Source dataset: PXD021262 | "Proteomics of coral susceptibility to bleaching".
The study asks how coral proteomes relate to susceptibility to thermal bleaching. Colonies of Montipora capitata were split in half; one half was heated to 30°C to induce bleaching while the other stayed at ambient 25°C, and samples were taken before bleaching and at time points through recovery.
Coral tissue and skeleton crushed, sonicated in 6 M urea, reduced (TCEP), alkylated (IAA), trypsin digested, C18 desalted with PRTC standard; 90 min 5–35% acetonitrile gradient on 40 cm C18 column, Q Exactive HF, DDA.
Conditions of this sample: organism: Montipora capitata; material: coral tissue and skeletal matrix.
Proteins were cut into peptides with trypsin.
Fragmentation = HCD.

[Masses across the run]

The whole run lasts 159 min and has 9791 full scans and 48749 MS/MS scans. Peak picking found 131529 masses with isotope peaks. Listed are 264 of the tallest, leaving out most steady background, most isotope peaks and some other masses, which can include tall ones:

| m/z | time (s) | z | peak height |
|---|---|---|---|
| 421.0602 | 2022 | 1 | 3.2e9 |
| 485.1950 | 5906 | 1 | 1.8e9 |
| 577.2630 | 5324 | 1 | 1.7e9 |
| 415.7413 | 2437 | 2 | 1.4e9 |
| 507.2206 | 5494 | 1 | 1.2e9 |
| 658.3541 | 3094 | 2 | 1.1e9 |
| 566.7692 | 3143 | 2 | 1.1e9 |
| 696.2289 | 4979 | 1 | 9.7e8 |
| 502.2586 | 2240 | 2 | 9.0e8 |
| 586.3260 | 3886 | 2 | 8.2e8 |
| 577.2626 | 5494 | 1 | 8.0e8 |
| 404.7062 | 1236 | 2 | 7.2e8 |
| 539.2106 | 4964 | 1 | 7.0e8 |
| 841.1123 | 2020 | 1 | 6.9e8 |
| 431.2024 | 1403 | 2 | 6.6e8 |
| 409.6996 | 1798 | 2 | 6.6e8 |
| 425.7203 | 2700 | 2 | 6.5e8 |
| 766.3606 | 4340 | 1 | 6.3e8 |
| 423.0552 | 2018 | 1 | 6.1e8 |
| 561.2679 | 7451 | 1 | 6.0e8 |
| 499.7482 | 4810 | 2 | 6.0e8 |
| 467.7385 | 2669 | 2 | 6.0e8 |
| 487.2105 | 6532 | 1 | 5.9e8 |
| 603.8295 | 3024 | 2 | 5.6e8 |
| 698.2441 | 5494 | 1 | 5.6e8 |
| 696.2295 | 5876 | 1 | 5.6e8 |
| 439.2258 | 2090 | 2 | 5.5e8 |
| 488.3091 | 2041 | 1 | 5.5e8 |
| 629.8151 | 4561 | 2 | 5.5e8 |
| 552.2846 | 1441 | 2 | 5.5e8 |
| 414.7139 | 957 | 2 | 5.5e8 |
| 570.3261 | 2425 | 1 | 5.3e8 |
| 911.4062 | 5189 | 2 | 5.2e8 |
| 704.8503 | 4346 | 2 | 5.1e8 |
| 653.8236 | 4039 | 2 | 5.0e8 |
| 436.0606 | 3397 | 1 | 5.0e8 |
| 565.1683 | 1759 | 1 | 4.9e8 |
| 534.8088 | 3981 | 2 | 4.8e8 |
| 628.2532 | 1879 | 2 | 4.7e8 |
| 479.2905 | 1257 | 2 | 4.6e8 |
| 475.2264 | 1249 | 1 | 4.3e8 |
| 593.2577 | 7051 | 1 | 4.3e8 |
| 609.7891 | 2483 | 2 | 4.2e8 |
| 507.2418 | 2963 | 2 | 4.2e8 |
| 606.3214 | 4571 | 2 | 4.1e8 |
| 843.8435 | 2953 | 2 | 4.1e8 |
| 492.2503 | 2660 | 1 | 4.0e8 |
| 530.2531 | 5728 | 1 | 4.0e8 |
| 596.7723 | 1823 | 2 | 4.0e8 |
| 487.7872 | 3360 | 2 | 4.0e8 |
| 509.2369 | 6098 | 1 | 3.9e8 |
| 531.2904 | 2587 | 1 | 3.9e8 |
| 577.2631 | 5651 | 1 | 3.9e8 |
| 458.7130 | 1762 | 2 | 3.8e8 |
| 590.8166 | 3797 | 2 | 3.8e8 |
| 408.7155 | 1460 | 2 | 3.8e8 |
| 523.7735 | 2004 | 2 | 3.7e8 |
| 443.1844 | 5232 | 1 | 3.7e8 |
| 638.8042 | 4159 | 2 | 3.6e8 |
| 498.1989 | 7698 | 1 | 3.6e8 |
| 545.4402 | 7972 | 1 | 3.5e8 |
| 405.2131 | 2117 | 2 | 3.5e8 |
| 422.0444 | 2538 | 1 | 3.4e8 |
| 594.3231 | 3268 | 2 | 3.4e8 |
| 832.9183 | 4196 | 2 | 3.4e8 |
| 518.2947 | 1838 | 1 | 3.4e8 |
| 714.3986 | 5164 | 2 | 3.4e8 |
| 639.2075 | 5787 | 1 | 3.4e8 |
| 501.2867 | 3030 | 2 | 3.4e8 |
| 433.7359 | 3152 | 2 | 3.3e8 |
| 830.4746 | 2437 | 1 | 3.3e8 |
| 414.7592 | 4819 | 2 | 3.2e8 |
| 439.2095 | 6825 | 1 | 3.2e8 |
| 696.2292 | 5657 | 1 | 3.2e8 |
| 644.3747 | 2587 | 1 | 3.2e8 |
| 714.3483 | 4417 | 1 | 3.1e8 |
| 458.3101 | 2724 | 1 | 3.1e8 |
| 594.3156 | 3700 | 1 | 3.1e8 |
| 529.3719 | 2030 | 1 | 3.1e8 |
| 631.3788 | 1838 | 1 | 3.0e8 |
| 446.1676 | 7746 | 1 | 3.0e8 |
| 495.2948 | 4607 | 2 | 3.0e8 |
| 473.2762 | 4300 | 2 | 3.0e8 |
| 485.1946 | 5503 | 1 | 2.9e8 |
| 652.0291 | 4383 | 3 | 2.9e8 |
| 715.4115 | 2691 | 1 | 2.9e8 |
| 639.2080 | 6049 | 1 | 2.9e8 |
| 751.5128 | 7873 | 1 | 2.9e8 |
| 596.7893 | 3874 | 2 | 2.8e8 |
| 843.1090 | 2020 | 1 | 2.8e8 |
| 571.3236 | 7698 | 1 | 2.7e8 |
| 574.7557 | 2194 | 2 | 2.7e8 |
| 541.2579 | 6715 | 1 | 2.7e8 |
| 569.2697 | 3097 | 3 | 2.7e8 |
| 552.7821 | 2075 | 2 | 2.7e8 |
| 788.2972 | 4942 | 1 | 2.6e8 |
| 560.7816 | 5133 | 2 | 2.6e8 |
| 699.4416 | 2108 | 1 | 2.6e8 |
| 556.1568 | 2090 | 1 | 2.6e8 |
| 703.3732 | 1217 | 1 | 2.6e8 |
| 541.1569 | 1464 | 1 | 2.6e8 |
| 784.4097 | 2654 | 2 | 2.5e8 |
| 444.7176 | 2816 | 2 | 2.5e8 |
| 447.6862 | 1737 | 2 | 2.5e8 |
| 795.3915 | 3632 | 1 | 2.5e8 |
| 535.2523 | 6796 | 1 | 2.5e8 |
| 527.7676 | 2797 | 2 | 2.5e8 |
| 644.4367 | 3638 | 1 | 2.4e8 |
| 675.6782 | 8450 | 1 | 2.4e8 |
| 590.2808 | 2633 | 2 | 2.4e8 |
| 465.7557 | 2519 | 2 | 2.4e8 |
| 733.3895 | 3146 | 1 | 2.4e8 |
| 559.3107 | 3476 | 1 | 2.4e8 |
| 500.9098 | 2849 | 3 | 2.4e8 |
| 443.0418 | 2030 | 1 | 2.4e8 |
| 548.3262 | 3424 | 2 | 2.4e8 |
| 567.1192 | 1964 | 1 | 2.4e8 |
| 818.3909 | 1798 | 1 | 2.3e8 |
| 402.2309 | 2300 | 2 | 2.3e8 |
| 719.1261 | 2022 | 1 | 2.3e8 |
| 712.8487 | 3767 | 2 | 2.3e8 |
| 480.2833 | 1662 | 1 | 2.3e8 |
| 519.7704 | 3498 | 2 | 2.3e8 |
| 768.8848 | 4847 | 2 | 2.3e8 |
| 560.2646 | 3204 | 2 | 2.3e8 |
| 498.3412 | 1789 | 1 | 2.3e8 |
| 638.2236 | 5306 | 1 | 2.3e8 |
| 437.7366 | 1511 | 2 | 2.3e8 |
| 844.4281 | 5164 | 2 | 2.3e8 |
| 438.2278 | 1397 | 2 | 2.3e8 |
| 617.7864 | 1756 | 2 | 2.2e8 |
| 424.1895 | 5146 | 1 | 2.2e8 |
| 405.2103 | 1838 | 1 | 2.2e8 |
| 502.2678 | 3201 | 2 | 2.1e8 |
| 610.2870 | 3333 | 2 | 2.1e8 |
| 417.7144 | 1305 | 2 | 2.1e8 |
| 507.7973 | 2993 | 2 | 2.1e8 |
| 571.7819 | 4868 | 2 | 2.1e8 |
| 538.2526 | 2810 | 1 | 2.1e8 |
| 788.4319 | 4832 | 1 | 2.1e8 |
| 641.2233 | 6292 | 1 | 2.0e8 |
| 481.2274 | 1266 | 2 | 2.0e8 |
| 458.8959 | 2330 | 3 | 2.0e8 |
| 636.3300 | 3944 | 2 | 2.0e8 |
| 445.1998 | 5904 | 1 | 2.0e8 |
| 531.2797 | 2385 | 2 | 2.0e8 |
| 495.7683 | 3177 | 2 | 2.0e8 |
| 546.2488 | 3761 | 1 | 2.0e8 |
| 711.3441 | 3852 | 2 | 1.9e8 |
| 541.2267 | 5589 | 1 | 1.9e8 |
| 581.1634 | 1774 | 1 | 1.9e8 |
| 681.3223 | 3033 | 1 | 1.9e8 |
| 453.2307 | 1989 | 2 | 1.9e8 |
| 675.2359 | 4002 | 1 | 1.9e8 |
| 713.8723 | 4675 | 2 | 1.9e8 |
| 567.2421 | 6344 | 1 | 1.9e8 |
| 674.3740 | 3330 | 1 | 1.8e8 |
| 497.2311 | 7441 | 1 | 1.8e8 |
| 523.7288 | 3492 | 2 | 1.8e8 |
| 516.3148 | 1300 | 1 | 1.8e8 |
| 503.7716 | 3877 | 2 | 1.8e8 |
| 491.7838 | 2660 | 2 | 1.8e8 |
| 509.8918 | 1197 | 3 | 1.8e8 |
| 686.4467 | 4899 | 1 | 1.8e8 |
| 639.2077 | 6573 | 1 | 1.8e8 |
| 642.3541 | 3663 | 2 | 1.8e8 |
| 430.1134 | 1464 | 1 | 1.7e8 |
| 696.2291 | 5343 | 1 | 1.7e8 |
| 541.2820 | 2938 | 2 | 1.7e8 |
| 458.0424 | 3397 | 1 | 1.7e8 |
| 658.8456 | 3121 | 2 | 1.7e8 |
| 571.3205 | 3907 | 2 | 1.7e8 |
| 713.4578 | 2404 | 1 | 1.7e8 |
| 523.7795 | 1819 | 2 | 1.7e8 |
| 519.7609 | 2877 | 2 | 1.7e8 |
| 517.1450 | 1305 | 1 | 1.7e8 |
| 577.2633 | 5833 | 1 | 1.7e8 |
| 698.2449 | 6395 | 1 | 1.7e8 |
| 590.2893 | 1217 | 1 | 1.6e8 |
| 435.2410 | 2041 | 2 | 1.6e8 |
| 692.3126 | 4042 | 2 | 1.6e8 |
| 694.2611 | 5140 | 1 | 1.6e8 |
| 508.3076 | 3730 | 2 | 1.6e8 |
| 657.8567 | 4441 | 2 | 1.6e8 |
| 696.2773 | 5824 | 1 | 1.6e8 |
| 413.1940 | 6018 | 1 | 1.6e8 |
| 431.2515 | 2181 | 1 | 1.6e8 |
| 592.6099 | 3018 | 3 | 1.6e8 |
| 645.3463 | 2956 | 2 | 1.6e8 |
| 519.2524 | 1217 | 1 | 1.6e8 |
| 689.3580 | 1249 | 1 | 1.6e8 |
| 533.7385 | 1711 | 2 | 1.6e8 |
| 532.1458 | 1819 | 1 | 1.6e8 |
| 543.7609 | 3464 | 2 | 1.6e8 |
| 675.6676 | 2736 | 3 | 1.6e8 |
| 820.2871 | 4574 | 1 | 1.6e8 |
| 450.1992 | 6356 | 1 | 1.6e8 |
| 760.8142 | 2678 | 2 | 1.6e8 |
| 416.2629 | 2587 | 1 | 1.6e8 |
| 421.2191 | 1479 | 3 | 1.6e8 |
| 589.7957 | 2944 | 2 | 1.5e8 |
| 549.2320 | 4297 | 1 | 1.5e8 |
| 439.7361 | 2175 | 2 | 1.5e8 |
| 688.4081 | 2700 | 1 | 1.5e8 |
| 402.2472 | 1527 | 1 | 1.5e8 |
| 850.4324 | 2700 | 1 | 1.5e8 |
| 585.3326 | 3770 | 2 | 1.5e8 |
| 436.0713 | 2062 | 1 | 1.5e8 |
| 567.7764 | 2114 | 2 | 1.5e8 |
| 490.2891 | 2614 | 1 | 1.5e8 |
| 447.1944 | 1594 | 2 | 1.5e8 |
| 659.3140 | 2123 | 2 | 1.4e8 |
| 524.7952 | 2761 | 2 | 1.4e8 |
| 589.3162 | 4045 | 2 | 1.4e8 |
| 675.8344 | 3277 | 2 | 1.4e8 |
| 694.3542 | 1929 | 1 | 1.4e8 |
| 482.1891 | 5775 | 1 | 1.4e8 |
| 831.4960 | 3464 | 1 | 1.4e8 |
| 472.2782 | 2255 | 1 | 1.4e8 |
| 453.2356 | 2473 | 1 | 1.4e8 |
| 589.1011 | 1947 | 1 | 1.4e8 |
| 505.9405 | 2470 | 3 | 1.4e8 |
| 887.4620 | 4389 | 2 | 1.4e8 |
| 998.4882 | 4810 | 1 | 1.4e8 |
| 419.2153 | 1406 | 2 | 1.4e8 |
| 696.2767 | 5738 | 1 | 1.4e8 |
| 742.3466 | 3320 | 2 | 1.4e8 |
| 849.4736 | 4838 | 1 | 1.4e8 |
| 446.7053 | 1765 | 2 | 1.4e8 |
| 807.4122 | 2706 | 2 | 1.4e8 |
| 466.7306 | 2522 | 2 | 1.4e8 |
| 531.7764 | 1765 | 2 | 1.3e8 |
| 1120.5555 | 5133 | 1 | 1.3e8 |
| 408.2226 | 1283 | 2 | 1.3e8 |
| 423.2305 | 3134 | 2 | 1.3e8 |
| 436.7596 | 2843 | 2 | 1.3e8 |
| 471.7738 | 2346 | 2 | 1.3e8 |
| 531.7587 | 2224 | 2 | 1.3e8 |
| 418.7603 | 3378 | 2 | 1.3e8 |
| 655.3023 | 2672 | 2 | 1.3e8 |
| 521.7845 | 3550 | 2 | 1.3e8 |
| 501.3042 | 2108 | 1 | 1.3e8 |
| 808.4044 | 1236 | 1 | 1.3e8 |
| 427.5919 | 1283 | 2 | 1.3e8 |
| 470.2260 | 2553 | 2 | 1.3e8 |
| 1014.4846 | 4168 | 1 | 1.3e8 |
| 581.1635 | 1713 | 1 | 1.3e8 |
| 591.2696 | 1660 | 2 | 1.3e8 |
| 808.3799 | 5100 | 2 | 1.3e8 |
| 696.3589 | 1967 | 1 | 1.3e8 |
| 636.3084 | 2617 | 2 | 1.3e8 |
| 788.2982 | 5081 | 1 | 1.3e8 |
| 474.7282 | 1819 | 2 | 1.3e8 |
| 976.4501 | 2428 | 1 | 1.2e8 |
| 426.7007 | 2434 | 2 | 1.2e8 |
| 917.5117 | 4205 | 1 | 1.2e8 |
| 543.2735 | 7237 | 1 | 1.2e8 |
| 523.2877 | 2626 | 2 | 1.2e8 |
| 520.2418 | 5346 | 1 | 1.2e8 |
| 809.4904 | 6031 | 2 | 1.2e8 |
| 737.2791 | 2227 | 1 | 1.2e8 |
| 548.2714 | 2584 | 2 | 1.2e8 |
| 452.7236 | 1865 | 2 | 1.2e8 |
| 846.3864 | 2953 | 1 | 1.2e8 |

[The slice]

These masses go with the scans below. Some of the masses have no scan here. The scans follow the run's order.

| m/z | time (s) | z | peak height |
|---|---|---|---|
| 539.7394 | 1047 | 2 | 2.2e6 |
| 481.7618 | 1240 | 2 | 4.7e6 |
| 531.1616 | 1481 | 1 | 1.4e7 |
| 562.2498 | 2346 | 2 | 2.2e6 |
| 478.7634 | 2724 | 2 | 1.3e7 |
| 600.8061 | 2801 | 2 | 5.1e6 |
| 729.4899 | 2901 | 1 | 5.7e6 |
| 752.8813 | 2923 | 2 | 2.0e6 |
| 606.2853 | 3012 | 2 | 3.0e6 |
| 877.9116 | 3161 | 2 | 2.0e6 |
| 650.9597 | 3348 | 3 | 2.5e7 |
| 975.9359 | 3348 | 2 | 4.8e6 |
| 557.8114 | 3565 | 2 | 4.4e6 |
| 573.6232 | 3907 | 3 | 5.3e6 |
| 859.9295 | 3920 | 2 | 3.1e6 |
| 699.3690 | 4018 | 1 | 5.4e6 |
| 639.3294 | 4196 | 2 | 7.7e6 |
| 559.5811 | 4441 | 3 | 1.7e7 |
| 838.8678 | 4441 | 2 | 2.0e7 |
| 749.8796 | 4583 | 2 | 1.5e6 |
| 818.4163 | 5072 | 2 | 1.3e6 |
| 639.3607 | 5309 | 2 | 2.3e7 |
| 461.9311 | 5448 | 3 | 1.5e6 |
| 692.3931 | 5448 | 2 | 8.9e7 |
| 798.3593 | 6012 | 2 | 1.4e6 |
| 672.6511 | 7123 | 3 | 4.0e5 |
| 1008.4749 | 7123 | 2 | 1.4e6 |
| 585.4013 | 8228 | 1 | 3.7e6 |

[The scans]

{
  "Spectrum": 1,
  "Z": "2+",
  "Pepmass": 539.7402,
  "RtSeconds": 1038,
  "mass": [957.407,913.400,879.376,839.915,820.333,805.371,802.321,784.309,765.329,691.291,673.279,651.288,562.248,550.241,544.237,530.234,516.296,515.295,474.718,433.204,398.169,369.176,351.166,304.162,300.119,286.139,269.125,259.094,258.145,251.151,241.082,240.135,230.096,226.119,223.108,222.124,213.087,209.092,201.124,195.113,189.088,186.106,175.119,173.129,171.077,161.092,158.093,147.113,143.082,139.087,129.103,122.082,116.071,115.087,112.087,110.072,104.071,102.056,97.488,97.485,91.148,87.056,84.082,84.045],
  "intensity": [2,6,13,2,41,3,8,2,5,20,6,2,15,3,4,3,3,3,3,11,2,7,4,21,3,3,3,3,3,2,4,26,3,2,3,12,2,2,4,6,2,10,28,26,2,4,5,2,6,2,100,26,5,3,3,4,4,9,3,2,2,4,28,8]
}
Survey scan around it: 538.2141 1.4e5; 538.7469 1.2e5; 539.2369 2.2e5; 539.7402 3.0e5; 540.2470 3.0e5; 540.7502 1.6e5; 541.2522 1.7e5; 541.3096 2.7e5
Ion assignments:
84.045  immonium E-H2O
84.082  immonium K-NH3
102.056  a1
112.087  immonium R-NH3
158.093  y1-NH3
175.119  y1
240.135  b2-H2O
258.145  b2
304.162  y2
369.176  b3-H2O
433.204  y3
474.718  y7(2+)
530.234  prec-H2O(2+)
544.237  y4-H2O
562.248  y4
673.279  y5-H2O
691.291  y5
802.321  y6-H2O
820.333  y6
Rank 1: EKEEEEER selected as M+1
ID confidence: 99%

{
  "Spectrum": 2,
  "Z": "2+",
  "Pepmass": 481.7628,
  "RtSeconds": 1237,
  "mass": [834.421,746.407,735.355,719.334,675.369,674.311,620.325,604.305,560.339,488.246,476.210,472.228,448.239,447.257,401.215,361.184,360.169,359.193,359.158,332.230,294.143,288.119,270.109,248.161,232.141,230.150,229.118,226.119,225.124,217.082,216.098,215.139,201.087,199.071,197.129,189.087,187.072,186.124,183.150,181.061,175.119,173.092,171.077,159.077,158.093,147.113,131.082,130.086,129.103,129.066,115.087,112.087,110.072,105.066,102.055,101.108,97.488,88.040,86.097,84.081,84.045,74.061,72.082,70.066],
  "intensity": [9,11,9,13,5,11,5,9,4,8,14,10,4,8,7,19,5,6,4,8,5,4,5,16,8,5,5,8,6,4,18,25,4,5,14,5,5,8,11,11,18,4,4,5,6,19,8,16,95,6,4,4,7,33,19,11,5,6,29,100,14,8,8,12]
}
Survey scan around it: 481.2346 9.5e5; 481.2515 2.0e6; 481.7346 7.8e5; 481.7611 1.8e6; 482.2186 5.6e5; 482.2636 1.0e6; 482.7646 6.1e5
Ion assignments:
72.082  immonium V
74.061  immonium T
84.045  immonium E-H2O
84.081  immonium K-NH3
88.040  immonium D
101.108  a1
102.055  immonium E
129.103  y1-H2O
130.086  y1-NH3
147.113  y1
230.150  y2-H2O
248.161  y2
359.193  y3-H2O
448.239  y4
620.325  y6
735.355  y7
834.421  y8
Rank 1: KVDATAETK
ID confidence: 90%

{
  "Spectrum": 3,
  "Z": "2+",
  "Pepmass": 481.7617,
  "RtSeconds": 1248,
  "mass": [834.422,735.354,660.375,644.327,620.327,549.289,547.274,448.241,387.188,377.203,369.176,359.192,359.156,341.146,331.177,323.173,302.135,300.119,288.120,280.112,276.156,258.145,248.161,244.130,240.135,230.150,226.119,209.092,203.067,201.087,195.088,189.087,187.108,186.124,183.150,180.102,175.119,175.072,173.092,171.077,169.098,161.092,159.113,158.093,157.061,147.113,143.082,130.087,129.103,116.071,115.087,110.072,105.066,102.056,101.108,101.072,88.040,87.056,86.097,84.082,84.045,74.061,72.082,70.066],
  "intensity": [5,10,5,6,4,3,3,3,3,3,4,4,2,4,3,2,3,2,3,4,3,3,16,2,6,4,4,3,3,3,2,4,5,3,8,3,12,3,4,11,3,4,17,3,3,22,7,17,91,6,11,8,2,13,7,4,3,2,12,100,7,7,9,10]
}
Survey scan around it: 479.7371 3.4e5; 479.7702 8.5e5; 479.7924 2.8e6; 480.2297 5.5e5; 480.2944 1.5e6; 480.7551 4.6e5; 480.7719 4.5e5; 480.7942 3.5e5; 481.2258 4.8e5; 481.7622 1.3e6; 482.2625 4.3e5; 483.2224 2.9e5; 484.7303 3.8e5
The same precursor as scan 2 and at about the same time. The peaks in common include scan 2's y1, y2, y4, y6, y7 and y8.
Ion assignments:
72.082  immonium V
74.061  immonium T
84.045  immonium E-H2O
84.082  immonium K-NH3
88.040  immonium D
101.108  a1
102.056  immonium E
129.103  y1-H2O
130.087  y1-NH3
147.113  y1
230.150  y2-H2O
248.161  y2
258.145  b5(2+)
359.192  y3-H2O
377.203  y3
448.241  y4
549.289  y5
620.327  y6
735.354  y7
834.422  y8
Rank 1: KVDATAETK
ID confidence: 99%

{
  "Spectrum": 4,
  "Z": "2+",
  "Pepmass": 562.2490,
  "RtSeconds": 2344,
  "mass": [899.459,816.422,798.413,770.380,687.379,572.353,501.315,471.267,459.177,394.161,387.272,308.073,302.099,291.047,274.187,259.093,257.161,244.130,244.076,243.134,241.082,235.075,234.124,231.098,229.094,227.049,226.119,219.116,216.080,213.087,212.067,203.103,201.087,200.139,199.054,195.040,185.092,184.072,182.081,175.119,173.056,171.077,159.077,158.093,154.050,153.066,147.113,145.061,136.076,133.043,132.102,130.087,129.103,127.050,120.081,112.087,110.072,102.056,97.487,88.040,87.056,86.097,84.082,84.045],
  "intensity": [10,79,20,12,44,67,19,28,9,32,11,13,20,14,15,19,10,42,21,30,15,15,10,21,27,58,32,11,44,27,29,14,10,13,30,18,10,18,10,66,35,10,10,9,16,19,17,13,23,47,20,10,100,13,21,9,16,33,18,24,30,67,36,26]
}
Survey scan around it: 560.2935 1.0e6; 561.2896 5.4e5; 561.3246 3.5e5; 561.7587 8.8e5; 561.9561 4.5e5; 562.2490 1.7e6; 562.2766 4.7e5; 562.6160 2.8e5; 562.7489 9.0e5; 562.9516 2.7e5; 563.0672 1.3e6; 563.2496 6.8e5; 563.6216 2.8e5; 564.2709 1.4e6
Ion assignments:
84.045  immonium E-H2O
86.097  immonium L/I
87.056  immonium N
88.040  immonium D
102.056  immonium E
112.087  immonium R-NH3
133.043  a1
158.093  y1-NH3
175.119  y1
244.076  b2-CH4SO
257.161  y2-NH3
274.187  y2
308.073  b2
387.272  y3
501.315  y4
572.353  y5
687.379  y6
798.413  y7-H2O
816.422  y7
899.459  y8-CH4SO
Rank 1: C(cam)M(ox)EDANIVR
ID confidence: 99%

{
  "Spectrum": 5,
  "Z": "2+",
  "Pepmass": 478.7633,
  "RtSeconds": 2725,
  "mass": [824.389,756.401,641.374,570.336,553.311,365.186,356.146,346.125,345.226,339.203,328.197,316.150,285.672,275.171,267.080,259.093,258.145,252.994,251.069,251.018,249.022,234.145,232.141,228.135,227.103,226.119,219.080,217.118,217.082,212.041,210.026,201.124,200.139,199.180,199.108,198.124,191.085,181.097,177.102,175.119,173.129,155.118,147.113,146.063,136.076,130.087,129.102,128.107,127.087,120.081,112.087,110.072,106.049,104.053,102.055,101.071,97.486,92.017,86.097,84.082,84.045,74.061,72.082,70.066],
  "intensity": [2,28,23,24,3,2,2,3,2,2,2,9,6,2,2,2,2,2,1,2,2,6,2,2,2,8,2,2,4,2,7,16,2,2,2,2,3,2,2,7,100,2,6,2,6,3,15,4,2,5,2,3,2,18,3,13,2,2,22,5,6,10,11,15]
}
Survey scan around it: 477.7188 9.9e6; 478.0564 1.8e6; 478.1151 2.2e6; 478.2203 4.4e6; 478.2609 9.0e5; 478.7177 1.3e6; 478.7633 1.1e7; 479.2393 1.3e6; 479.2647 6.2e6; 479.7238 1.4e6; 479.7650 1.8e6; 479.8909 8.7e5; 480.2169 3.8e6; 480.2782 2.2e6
Ion assignments:
70.066  immonium P
72.082  immonium V
74.061  a1
84.045  immonium Q-NH3
86.097  immonium L/I
101.071  immonium Q
112.087  immonium R-NH3
173.129  a2
175.119  y1
198.124  internal PQ-CO
201.124  b2
226.119  internal PQ
232.141  y2
285.672  y5(2+)
316.150  b3
328.197  y3-NH3
339.203  internal PQL
345.226  y3
553.311  y5-NH3
570.336  y5
641.374  y6
756.401  y7
Rank 1: TVDAPQLGR
ID confidence: 99%

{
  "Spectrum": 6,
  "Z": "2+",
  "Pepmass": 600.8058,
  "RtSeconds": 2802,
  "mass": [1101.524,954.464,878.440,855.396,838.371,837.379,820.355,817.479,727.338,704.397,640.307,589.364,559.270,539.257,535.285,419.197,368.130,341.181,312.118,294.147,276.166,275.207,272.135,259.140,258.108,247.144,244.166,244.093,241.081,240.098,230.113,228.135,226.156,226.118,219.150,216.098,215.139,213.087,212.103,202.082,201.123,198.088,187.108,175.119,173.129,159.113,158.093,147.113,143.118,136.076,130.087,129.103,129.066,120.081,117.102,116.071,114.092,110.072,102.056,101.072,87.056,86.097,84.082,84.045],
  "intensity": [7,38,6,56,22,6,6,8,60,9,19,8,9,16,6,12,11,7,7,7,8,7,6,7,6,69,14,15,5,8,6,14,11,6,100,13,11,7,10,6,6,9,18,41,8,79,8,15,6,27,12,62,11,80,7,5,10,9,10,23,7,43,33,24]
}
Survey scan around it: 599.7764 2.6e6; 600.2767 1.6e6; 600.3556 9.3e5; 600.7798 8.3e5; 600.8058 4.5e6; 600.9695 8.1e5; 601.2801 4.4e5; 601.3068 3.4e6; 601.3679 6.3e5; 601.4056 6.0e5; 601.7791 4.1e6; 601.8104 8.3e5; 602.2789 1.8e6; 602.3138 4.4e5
Ion assignments:
84.045  immonium Q-NH3
87.056  immonium N
101.072  immonium Q
120.081  immonium F
136.076  immonium Y
158.093  y1-NH3
175.119  y1
198.088  internal QS-H2O
216.098  internal QS
219.150  a2
228.135  internal VQ
247.144  b2
272.135  y2-NH3
419.197  y7-H2O(2+)
539.257  y4
640.307  y5
727.338  y6
837.379  y7-H2O
838.371  y7-NH3
855.396  y7
954.464  y8
1101.524  y9
Rank 1: VFVQSTSYNR
ID confidence: 99%

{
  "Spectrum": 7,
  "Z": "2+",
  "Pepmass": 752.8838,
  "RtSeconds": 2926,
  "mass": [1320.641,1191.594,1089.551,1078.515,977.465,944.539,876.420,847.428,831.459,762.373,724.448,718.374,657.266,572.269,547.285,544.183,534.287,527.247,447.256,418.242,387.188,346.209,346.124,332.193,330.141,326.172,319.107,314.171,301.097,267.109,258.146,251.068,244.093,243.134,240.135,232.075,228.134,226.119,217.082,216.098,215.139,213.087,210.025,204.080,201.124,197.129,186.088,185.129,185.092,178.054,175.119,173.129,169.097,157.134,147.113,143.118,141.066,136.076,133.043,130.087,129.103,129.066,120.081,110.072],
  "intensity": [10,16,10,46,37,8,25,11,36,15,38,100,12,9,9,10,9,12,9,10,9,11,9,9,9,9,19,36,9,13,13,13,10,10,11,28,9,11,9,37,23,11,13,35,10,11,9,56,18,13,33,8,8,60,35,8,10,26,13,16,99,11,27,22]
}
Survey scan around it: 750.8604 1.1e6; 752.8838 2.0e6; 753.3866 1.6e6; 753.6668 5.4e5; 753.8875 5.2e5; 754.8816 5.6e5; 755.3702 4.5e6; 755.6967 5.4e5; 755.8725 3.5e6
Ion assignments:
157.134  a2
175.119  y1
185.129  b2
314.171  b3
330.141  internal NSQ
418.242  y4
547.285  y5
762.373  y7
876.420  y8
977.465  y9
1078.515  y10
1191.594  y11
1320.641  y12
Rank 1: AIEITTNSQEATAR
ID confidence: 99%

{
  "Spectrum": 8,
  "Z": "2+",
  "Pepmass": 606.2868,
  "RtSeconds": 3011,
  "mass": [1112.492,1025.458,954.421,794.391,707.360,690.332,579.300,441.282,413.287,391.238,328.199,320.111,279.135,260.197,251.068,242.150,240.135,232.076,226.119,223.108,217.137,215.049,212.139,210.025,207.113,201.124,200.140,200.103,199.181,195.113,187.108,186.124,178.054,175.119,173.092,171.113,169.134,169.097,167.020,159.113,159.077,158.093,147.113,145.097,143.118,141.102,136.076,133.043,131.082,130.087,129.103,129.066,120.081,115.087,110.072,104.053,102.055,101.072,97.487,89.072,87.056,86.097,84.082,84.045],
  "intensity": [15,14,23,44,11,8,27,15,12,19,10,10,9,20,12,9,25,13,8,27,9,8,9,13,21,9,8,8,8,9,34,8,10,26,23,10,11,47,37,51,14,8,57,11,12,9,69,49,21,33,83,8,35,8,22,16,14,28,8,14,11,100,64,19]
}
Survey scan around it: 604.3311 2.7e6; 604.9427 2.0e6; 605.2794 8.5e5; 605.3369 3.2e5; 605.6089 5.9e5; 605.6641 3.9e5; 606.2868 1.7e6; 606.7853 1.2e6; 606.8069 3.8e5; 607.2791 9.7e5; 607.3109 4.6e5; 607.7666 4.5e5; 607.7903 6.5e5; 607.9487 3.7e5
Ion assignments:
84.045  immonium Q-NH3
84.082  immonium K-NH3
86.097  immonium L/I
101.072  immonium Q
104.053  immonium M
129.103  y1-H2O
130.087  y1-NH3
133.043  immonium C(cam)
147.113  y1
159.113  a2
169.097  b2-H2O
187.108  b2
240.135  b3-H2O
260.197  y2
320.111  internal GMM
391.238  y3
579.300  y5
690.332  y6-NH3
707.360  y6
794.391  y7
954.421  y8
1025.458  y9
1112.492  y10
Rank 1: VSAC(cam)SQGMMIK
ID confidence: 99%

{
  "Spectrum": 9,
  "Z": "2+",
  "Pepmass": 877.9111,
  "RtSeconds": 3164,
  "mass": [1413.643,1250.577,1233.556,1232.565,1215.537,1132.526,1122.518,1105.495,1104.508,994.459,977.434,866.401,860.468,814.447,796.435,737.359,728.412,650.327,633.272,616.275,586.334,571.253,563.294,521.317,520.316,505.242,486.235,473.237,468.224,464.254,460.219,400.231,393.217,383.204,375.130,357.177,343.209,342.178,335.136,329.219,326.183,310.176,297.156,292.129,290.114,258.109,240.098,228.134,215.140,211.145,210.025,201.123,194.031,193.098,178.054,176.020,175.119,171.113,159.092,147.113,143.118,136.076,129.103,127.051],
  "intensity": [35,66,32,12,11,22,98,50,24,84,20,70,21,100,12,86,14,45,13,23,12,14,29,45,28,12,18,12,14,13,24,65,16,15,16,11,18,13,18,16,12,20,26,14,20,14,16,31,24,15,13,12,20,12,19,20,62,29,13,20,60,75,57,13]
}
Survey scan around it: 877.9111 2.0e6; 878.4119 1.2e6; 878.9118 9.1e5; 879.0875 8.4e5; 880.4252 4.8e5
Ion assignments:
136.076  immonium Y
143.118  a2
171.113  b2
175.119  y1
228.134  b3
240.098  internal QE-H2O
258.109  internal QE
292.129  internal YQ
326.183  y3-NH3
335.136  internal GNY
342.178  b4
343.209  y3
383.204  y4-NH3
400.231  y4
505.242  b5
563.294  y5
616.275  b6-NH3
650.327  y6
737.359  y7
866.401  y8
977.434  y9-NH3
994.459  y9
1104.508  y10-H2O
1105.495  b10
1122.518  y10
1232.565  y11-H2O
1233.556  y11-NH3
1250.577  y11
1413.643  y12
Rank 1: GLGNYQQQESSYGPAR
ID confidence: 99%

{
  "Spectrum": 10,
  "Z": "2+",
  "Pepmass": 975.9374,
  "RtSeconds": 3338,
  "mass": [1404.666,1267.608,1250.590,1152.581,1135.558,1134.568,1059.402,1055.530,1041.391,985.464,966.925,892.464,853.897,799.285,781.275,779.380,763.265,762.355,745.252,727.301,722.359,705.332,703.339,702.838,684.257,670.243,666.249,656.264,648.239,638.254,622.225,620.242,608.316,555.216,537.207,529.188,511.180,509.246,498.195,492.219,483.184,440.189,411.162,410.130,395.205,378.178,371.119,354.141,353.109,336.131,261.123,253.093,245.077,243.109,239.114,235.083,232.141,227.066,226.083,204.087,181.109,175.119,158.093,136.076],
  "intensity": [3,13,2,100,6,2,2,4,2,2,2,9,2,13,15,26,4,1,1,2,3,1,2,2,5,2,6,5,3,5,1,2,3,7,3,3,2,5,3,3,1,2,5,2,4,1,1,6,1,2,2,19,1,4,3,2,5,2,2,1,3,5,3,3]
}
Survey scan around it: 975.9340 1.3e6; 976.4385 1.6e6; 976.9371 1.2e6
Ion assignments:
136.076  immonium Y
158.093  y1-NH3
175.119  y1
227.066  b2-H2O
232.141  y2
239.114  internal TH
245.077  b2
253.093  internal HD
261.123  internal PY
336.131  internal THD-H2O
354.141  internal THD
371.119  b4-H2O
378.178  y3-NH3
395.205  y3
411.162  internal GTHD
492.219  y4-NH3
509.246  y4
529.188  b6-H2O
608.316  y5
656.264  a7
666.249  b7-H2O
684.257  b7
702.838  y12(2+)
703.339  y12(2+) 13C
705.332  y6-NH3
722.359  y6
762.355  y7-NH3
779.380  y7
781.275  b8-H2O
799.285  b8
853.897  y16(2+)
892.464  y8
966.925  prec-H2O(2+)
1041.391  b10-H2O
1055.530  y9
1059.402  b10
1135.558  y10-NH3
1152.581  y10
1250.590  y11-NH3
1267.608  y11
1404.666  y12
Rank 1: EDGSGTHDPYIGNVNYGR
ID confidence: 99%

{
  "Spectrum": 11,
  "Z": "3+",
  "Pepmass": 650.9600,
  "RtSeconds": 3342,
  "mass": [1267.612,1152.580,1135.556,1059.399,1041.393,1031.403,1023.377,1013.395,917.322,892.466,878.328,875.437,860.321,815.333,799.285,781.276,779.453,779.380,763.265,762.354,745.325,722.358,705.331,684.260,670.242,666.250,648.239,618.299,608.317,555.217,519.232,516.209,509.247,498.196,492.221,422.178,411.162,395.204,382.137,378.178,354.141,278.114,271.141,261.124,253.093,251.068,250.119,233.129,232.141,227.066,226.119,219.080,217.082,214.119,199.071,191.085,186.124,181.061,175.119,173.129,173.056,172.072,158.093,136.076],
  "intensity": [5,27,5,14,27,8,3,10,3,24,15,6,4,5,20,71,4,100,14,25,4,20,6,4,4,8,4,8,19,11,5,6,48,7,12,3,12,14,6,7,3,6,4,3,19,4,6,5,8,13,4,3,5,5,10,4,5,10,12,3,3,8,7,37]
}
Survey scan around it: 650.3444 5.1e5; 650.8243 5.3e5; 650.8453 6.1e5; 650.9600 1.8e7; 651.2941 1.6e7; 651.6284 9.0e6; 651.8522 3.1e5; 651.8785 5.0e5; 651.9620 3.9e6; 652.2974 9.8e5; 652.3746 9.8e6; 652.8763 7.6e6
Same neutral mass as scan 10, at another charge and at about the same time. The peaks in common include that scan's y3, y4, y5, y6, y7, y8, y10 and y11.
Ion assignments:
136.076  immonium Y
158.093  y1-NH3
172.072  internal GN
173.056  internal DG
175.119  y1
186.124  internal NV-CO
214.119  internal NV
217.082  a2
227.066  b2-H2O
232.141  y2
233.129  internal PY-CO
250.119  internal NY-CO
253.093  internal HD
261.124  internal PY
271.141  internal GNV
278.114  internal NY
354.141  internal THD
378.178  y3-NH3
395.204  y3
411.162  internal GTHD
492.221  y4-NH3
509.247  y4
608.317  y5
666.250  b7-H2O
684.260  b7
705.331  y6-NH3
722.358  y6
762.354  y7-NH3
779.380  y7
781.276  b8-H2O
799.285  b8
875.437  y8-NH3
878.328  b9-H2O
892.466  y8
1031.403  a10
1041.393  b10-H2O
1059.399  b10
1135.556  y10-NH3
1152.580  y10
1267.612  y11
Rank 1: EDGSGTHDPYIGNVNYGR
ID confidence: 99%

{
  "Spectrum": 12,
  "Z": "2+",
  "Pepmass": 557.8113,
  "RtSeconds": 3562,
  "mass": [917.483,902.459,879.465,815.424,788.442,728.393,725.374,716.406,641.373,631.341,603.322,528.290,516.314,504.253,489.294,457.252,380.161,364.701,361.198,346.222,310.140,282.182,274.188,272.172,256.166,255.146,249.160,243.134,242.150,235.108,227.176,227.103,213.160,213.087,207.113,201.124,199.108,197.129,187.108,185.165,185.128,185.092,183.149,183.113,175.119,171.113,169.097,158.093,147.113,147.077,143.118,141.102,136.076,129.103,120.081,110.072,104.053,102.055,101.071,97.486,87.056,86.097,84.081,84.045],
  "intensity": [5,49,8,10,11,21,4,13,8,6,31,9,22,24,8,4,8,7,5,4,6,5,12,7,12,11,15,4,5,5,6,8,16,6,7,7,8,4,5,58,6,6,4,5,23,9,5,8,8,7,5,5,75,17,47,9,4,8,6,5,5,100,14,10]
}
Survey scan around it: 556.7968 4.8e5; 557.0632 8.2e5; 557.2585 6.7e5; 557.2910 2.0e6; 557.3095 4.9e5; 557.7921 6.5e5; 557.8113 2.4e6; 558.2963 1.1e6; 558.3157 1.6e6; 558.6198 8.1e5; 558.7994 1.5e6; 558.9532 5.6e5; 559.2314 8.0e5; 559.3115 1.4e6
Ion assignments:
84.045  immonium E-H2O
86.097  immonium L/I
102.055  immonium E
158.093  y1-NH3
175.119  y1
185.165  a2
213.160  b2
274.188  y2
282.182  b3-H2O
364.701  y6(2+)
516.314  y4
631.341  y5
728.393  y6
815.424  y7
902.459  y8
Rank 1: VLSSPDLEVR
ID confidence: 99%

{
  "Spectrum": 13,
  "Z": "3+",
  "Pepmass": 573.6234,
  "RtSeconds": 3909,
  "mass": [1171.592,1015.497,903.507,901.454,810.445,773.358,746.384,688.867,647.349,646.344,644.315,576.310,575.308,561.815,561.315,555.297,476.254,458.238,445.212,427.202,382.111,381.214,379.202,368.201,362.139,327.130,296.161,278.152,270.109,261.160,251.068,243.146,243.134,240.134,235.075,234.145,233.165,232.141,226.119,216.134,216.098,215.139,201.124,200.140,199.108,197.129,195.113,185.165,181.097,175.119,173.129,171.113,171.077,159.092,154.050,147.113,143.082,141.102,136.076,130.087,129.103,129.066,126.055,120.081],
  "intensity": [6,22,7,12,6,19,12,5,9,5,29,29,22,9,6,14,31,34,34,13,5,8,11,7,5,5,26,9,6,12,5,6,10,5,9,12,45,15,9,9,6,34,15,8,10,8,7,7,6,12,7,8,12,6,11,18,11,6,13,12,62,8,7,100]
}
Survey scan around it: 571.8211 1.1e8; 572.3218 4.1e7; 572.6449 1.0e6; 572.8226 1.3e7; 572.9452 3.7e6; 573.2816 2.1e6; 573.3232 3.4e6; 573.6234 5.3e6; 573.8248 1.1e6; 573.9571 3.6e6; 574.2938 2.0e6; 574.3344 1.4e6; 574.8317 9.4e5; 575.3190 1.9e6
Ion assignments:
120.081  immonium F
159.092  immonium W
175.119  y1
181.097  y3(2+)
216.098  internal SAG
232.141  y2
233.165  a2
261.160  b2
458.238  y4
644.315  y5
773.358  y6
901.454  y7
1015.497  y8
1171.592  y10
Rank 1: FLESAGVNKEWPEGR
ID confidence: 99%

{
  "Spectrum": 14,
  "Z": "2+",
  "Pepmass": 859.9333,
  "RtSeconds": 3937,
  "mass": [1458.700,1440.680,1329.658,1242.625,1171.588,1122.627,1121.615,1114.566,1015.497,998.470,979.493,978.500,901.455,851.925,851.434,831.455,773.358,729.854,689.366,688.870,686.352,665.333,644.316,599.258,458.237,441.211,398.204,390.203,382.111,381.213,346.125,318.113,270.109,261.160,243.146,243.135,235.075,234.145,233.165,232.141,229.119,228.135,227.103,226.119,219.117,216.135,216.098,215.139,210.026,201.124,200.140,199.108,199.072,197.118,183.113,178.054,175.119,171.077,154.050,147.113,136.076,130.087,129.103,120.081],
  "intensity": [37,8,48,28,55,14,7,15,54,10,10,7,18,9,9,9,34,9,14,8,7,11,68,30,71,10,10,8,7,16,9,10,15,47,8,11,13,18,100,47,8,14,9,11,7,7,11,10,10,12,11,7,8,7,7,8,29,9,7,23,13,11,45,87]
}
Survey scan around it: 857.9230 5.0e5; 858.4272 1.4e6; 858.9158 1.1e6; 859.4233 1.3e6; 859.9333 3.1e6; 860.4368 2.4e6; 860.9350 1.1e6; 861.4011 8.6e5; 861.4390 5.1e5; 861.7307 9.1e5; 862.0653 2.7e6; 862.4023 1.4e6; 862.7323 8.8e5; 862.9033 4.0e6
Same neutral mass as scan 13, at another charge and at about the same time. Recurring here: scan 13's y1, y2, y4, y5, y6, y7, y8 and y10.
Ion assignments:
120.081  immonium F
175.119  y1
199.108  internal PE-CO
215.139  internal LE-CO
216.098  internal SAG
227.103  internal PE
228.135  internal AGV
232.141  y2
233.165  a2
243.135  internal LE
243.146  internal NK
261.160  b2
390.203  b3
441.211  y4-NH3
458.237  y4
644.316  y5
665.333  y12(2+)
686.352  b7-H2O
729.854  y13(2+)
773.358  y6
901.455  y7
998.470  y8-NH3
1015.497  y8
1114.566  y9
1171.588  y10
1242.625  y11
1329.658  y12
1440.680  y13-H2O
1458.700  y13
Rank 1: FLESAGVNKEWPEGR
ID confidence: 99%

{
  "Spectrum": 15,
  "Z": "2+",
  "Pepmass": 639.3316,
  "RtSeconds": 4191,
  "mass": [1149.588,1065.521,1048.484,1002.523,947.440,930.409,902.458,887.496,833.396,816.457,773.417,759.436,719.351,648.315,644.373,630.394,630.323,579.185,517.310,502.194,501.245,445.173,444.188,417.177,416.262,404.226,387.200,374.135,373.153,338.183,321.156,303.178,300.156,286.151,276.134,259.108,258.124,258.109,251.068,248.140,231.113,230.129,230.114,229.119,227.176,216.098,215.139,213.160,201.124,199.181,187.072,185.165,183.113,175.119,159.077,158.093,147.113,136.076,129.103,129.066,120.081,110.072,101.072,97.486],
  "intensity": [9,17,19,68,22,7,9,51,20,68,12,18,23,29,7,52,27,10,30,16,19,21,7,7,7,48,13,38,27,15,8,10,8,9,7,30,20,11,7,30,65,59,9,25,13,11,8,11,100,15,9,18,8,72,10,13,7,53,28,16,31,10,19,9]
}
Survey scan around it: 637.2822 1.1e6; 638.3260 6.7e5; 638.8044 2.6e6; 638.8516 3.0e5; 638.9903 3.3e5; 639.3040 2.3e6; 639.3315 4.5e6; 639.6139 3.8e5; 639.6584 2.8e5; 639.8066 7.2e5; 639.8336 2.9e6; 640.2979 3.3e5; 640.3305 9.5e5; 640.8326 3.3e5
Ion assignments:
101.072  a1
120.081  immonium F
129.066  internal AG
158.093  y1-NH3
159.077  internal DA-CO
175.119  y1
187.072  internal DA
199.181  internal LI-CO
215.139  internal IT
227.176  internal LI
230.114  internal TQ
248.140  a2
258.109  internal AGE
258.124  b2-H2O
259.108  b2-NH3
276.134  b2
286.151  y2-NH3
300.156  internal GEL
303.178  y2
373.153  b3-H2O
374.135  b3-NH3
387.200  y3-NH3
404.226  y3
444.188  b4-H2O
445.173  b4-NH3
502.194  b5-NH3
517.310  y4
630.323  prec-H2O(2+)
630.394  y5
759.436  y6
816.457  y7
887.496  y8
1002.523  y9
1149.588  y10
Rank 1: QFDAGELITQR
ID confidence: 99%

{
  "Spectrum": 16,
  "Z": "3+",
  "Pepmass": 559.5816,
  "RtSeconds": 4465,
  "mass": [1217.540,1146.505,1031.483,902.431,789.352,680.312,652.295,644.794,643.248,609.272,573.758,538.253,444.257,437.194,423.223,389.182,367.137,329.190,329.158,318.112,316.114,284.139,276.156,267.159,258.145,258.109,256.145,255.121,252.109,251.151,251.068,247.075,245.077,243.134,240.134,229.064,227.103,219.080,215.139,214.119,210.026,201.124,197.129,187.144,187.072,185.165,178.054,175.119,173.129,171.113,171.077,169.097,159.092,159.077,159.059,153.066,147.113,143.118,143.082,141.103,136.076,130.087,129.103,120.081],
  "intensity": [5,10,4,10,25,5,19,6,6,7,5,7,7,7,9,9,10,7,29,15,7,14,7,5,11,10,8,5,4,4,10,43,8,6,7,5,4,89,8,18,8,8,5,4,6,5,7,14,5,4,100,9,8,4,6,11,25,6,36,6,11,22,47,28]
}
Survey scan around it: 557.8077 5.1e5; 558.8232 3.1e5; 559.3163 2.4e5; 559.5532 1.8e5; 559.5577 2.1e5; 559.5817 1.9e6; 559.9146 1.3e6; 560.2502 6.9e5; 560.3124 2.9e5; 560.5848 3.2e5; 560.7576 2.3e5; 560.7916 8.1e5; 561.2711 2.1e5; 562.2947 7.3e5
Ion assignments:
120.081  immonium F
129.103  y1-H2O
130.087  y1-NH3
143.082  internal AA
147.113  y1
159.077  internal AD-CO
187.072  internal AD
214.119  internal AAA
215.139  internal EL-CO
219.080  a2
229.064  b2-H2O
243.134  internal EL
245.077  internal DE
247.075  b2
251.151  internal LH
252.109  internal HN
258.109  internal AAD
258.145  y2-H2O
276.156  y2
316.114  internal ADE
318.112  b3
367.137  internal HND
423.223  y3
538.253  y4
573.758  y9(2+)
609.272  y10(2+)
644.794  y11(2+)
652.295  y5
680.312  y12(2+)
789.352  y6
902.431  y7
1031.483  y8
1146.505  y9
1217.540  y10
Rank 1: DMAAAADELHNDFEK
ID confidence: 99%

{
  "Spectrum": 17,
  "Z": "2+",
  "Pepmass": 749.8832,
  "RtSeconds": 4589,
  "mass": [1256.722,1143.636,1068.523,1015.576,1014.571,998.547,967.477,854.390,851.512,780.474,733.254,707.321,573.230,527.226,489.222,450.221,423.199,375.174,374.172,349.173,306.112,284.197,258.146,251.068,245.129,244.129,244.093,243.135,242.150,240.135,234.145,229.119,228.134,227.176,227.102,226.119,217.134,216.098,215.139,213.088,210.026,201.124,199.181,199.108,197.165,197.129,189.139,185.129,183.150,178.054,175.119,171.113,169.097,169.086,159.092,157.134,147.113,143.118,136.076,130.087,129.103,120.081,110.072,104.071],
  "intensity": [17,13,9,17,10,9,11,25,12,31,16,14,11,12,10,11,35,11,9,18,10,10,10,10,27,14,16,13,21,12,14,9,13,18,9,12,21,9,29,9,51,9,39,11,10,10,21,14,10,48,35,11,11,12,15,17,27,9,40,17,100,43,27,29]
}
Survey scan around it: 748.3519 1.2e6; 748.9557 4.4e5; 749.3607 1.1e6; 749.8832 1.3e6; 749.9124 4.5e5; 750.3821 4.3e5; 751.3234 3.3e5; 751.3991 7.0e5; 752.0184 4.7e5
Ion assignments:
120.081  immonium F
129.103  y1-H2O
130.087  y1-NH3
147.113  y1
199.181  a2
227.176  b2
234.145  y2
284.197  b3
306.112  internal GM(ox)T
349.173  y3
450.221  y4
707.321  y6
854.390  y7
967.477  y8
1068.523  y9
Rank 1: LLGM(ox)TLFEQTDSK
ID confidence: 90%

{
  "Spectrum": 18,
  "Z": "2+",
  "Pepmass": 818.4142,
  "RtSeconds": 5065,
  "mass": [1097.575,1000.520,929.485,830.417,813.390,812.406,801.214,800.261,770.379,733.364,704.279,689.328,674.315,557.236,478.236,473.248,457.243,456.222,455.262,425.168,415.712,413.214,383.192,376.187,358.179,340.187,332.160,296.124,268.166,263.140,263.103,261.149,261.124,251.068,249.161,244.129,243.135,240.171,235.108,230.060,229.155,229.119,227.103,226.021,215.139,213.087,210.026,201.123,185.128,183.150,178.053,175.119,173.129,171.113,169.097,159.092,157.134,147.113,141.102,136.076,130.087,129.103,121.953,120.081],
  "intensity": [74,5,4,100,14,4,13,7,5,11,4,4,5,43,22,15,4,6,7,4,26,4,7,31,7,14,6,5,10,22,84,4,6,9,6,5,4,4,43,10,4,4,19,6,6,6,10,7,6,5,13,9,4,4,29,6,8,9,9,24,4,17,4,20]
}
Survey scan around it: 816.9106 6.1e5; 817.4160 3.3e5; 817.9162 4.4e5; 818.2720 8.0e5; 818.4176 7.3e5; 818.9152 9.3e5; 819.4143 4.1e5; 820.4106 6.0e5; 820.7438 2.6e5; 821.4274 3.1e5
Ion assignments:
120.081  immonium F
136.076  immonium Y
141.102  internal PA-CO
169.097  internal PA
171.113  internal AV
175.119  y1
235.108  a2
261.124  internal YP
263.103  b2
268.166  internal PAV
332.160  internal YPA
358.179  b3-H2O
376.187  b3
415.712  y8(2+)
456.222  y5-NH3
457.243  internal VPPY
473.248  y5
689.328  b6-H2O
733.364  y7
812.406  y8-H2O
813.390  y8-NH3
830.417  y8
929.485  y9
1000.520  b9
1097.575  y11
Rank 1: DFLYPAVPPYPGSGR
ID confidence: 95%

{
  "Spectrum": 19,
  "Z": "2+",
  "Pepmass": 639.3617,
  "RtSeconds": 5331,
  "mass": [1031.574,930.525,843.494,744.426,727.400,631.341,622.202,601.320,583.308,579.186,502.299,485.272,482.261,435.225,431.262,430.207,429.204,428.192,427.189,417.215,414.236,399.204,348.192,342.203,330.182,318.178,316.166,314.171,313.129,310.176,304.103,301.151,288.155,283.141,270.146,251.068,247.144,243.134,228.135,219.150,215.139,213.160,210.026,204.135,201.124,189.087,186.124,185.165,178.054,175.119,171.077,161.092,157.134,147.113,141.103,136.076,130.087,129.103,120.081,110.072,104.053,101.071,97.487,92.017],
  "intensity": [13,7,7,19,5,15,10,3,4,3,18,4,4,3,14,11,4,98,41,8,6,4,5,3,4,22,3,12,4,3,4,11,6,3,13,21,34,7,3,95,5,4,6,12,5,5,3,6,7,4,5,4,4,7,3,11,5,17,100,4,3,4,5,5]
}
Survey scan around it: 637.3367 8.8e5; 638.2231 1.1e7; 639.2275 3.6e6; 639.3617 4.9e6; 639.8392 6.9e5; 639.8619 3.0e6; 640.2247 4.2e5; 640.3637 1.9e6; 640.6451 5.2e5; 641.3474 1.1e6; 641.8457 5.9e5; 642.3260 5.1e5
Ion assignments: none
Rank 1: unidentified

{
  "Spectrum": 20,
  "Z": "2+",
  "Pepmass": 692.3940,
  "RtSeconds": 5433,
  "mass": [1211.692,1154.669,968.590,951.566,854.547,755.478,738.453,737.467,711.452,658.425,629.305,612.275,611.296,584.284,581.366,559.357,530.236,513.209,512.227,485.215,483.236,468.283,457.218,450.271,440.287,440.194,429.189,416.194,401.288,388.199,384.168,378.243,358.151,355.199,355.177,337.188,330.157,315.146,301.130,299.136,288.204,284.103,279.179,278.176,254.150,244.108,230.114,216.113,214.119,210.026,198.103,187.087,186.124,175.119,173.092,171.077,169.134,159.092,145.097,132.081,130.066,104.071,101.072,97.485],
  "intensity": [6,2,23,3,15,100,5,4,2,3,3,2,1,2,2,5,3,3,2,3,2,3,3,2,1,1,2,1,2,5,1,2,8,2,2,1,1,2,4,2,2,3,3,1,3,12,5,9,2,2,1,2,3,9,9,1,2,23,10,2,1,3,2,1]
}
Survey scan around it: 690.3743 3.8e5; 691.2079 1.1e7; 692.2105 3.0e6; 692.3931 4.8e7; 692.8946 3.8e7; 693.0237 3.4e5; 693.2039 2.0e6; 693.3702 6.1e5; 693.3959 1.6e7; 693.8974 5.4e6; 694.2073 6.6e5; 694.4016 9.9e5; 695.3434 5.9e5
Ion assignments:
145.097  a2
159.092  immonium W
173.092  b2
175.119  y1
186.124  internal NV-CO
214.119  internal NV
216.113  internal GW-CO
230.114  b3
244.108  internal GW
254.150  internal PVG
288.204  y2
301.130  internal WN
315.146  internal AGW
355.199  internal PVGT
358.151  internal GWN
378.243  y7(2+)
388.199  a4
401.288  y3
416.194  b4
429.189  internal AGWN
457.218  internal GWNV
468.283  internal PVGTL
512.227  b5-H2O
513.209  b5-NH3
530.236  b5
559.357  y5
581.366  internal PVGTLL
611.296  b6-H2O
612.275  b6-NH3
629.305  b6
658.425  y6
737.467  y7-H2O
738.453  y7-NH3
755.478  y7
854.547  y8
951.566  y9-NH3
968.590  y9
1154.669  y10
1211.692  y11
Rank 1: TAGWNVPVGTLLR
ID confidence: 99%

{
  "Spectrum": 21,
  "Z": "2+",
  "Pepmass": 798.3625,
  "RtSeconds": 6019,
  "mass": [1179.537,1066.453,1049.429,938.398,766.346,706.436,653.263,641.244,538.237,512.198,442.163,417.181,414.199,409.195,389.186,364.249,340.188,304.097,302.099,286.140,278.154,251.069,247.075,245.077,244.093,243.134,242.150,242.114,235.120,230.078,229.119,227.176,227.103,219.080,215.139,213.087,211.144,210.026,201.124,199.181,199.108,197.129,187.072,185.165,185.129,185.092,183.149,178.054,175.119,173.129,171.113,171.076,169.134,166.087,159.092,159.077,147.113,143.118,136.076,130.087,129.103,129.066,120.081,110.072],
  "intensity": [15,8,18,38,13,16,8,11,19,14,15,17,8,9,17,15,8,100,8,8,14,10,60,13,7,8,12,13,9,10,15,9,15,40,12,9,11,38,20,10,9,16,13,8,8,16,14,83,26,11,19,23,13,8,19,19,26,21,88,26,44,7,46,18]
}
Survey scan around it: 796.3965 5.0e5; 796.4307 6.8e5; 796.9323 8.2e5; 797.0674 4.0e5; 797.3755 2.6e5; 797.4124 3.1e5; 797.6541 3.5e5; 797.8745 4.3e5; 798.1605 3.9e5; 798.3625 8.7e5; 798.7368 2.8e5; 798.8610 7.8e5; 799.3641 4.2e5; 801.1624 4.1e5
Ion assignments:
129.103  y1-H2O
130.087  y1-NH3
147.113  y1
219.080  a2
247.075  b2
278.154  y2
286.140  internal GDI
304.097  b3
389.186  a4
409.195  y3
414.199  internal LQGD
417.181  b4
538.237  y4
653.263  y5
766.346  y6
938.398  y8
1049.429  y9-NH3
1066.453  y9
1179.537  y10
Rank 1: DMGLLQGDIDEMMK
ID confidence: 99%

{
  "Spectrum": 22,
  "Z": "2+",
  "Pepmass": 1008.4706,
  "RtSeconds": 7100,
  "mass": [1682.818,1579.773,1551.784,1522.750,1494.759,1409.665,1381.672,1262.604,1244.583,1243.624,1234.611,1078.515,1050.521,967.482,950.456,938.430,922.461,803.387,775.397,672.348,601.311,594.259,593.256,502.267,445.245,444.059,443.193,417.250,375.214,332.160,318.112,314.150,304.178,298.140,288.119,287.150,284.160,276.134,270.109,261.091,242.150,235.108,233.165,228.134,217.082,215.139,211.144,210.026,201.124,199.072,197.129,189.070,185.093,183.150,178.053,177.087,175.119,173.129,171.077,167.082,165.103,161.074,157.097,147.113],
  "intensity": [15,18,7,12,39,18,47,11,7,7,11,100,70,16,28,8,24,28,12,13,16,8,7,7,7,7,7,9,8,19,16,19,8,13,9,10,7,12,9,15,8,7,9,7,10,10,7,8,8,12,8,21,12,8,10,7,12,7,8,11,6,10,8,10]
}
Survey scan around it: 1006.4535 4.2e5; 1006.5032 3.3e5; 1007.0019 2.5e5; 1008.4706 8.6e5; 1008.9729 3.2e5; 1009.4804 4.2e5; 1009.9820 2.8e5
Ion assignments:
177.087  y2
287.150  b2-NH3
288.119  y3-H2O
298.140  internal APE
304.178  b2
314.150  internal PSF-H2O
318.112  internal GME
332.160  internal PSF
375.214  b3
445.245  internal PSFL
502.267  internal PSFLG
601.311  b5
672.348  b6
775.397  a7
803.387  b7
922.461  a8
938.430  y9
950.456  b8
1050.521  a9
1078.515  b9
1234.611  a11
1244.583  b11-H2O
1262.604  b11
1381.672  a12
1409.665  b12
1494.759  a13
1522.750  b13
1551.784  a14
1579.773  b14
Rank 1: FRAPEAMFQPSFLGMESA
ID confidence: 99%

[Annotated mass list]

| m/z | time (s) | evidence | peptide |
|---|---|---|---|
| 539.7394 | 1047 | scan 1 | EKEEEEER selected as M+1 |
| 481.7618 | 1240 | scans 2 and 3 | KVDATAETK |
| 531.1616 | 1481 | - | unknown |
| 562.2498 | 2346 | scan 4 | C(cam)M(ox)EDANIVR |
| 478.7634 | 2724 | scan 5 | TVDAPQLGR |
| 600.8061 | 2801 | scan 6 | VFVQSTSYNR |
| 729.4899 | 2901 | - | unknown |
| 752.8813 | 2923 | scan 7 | AIEITTNSQEATAR |
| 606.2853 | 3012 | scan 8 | VSAC(cam)SQGMMIK |
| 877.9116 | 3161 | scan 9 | GLGNYQQQESSYGPAR |
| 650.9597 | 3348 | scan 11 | EDGSGTHDPYIGNVNYGR |
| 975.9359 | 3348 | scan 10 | EDGSGTHDPYIGNVNYGR |
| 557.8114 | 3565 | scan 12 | VLSSPDLEVR |
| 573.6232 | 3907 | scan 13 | FLESAGVNKEWPEGR |
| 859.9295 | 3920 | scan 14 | FLESAGVNKEWPEGR |
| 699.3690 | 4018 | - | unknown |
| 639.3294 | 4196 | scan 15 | QFDAGELITQR |
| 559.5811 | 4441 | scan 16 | DMAAAADELHNDFEK |
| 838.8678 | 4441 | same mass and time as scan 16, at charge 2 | DMAAAADELHNDFEK |
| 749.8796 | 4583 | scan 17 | LLGM(ox)TLFEQTDSK |
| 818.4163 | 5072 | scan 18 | DFLYPAVPPYPGSGR |
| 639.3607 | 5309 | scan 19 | unknown |
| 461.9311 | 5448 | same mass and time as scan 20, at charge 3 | TAGWNVPVGTLLR |
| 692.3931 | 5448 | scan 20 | TAGWNVPVGTLLR |
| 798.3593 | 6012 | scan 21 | DMGLLQGDIDEMMK |
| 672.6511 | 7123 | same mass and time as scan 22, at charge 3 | FRAPEAMFQPSFLGMESA |
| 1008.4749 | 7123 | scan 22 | FRAPEAMFQPSFLGMESA |
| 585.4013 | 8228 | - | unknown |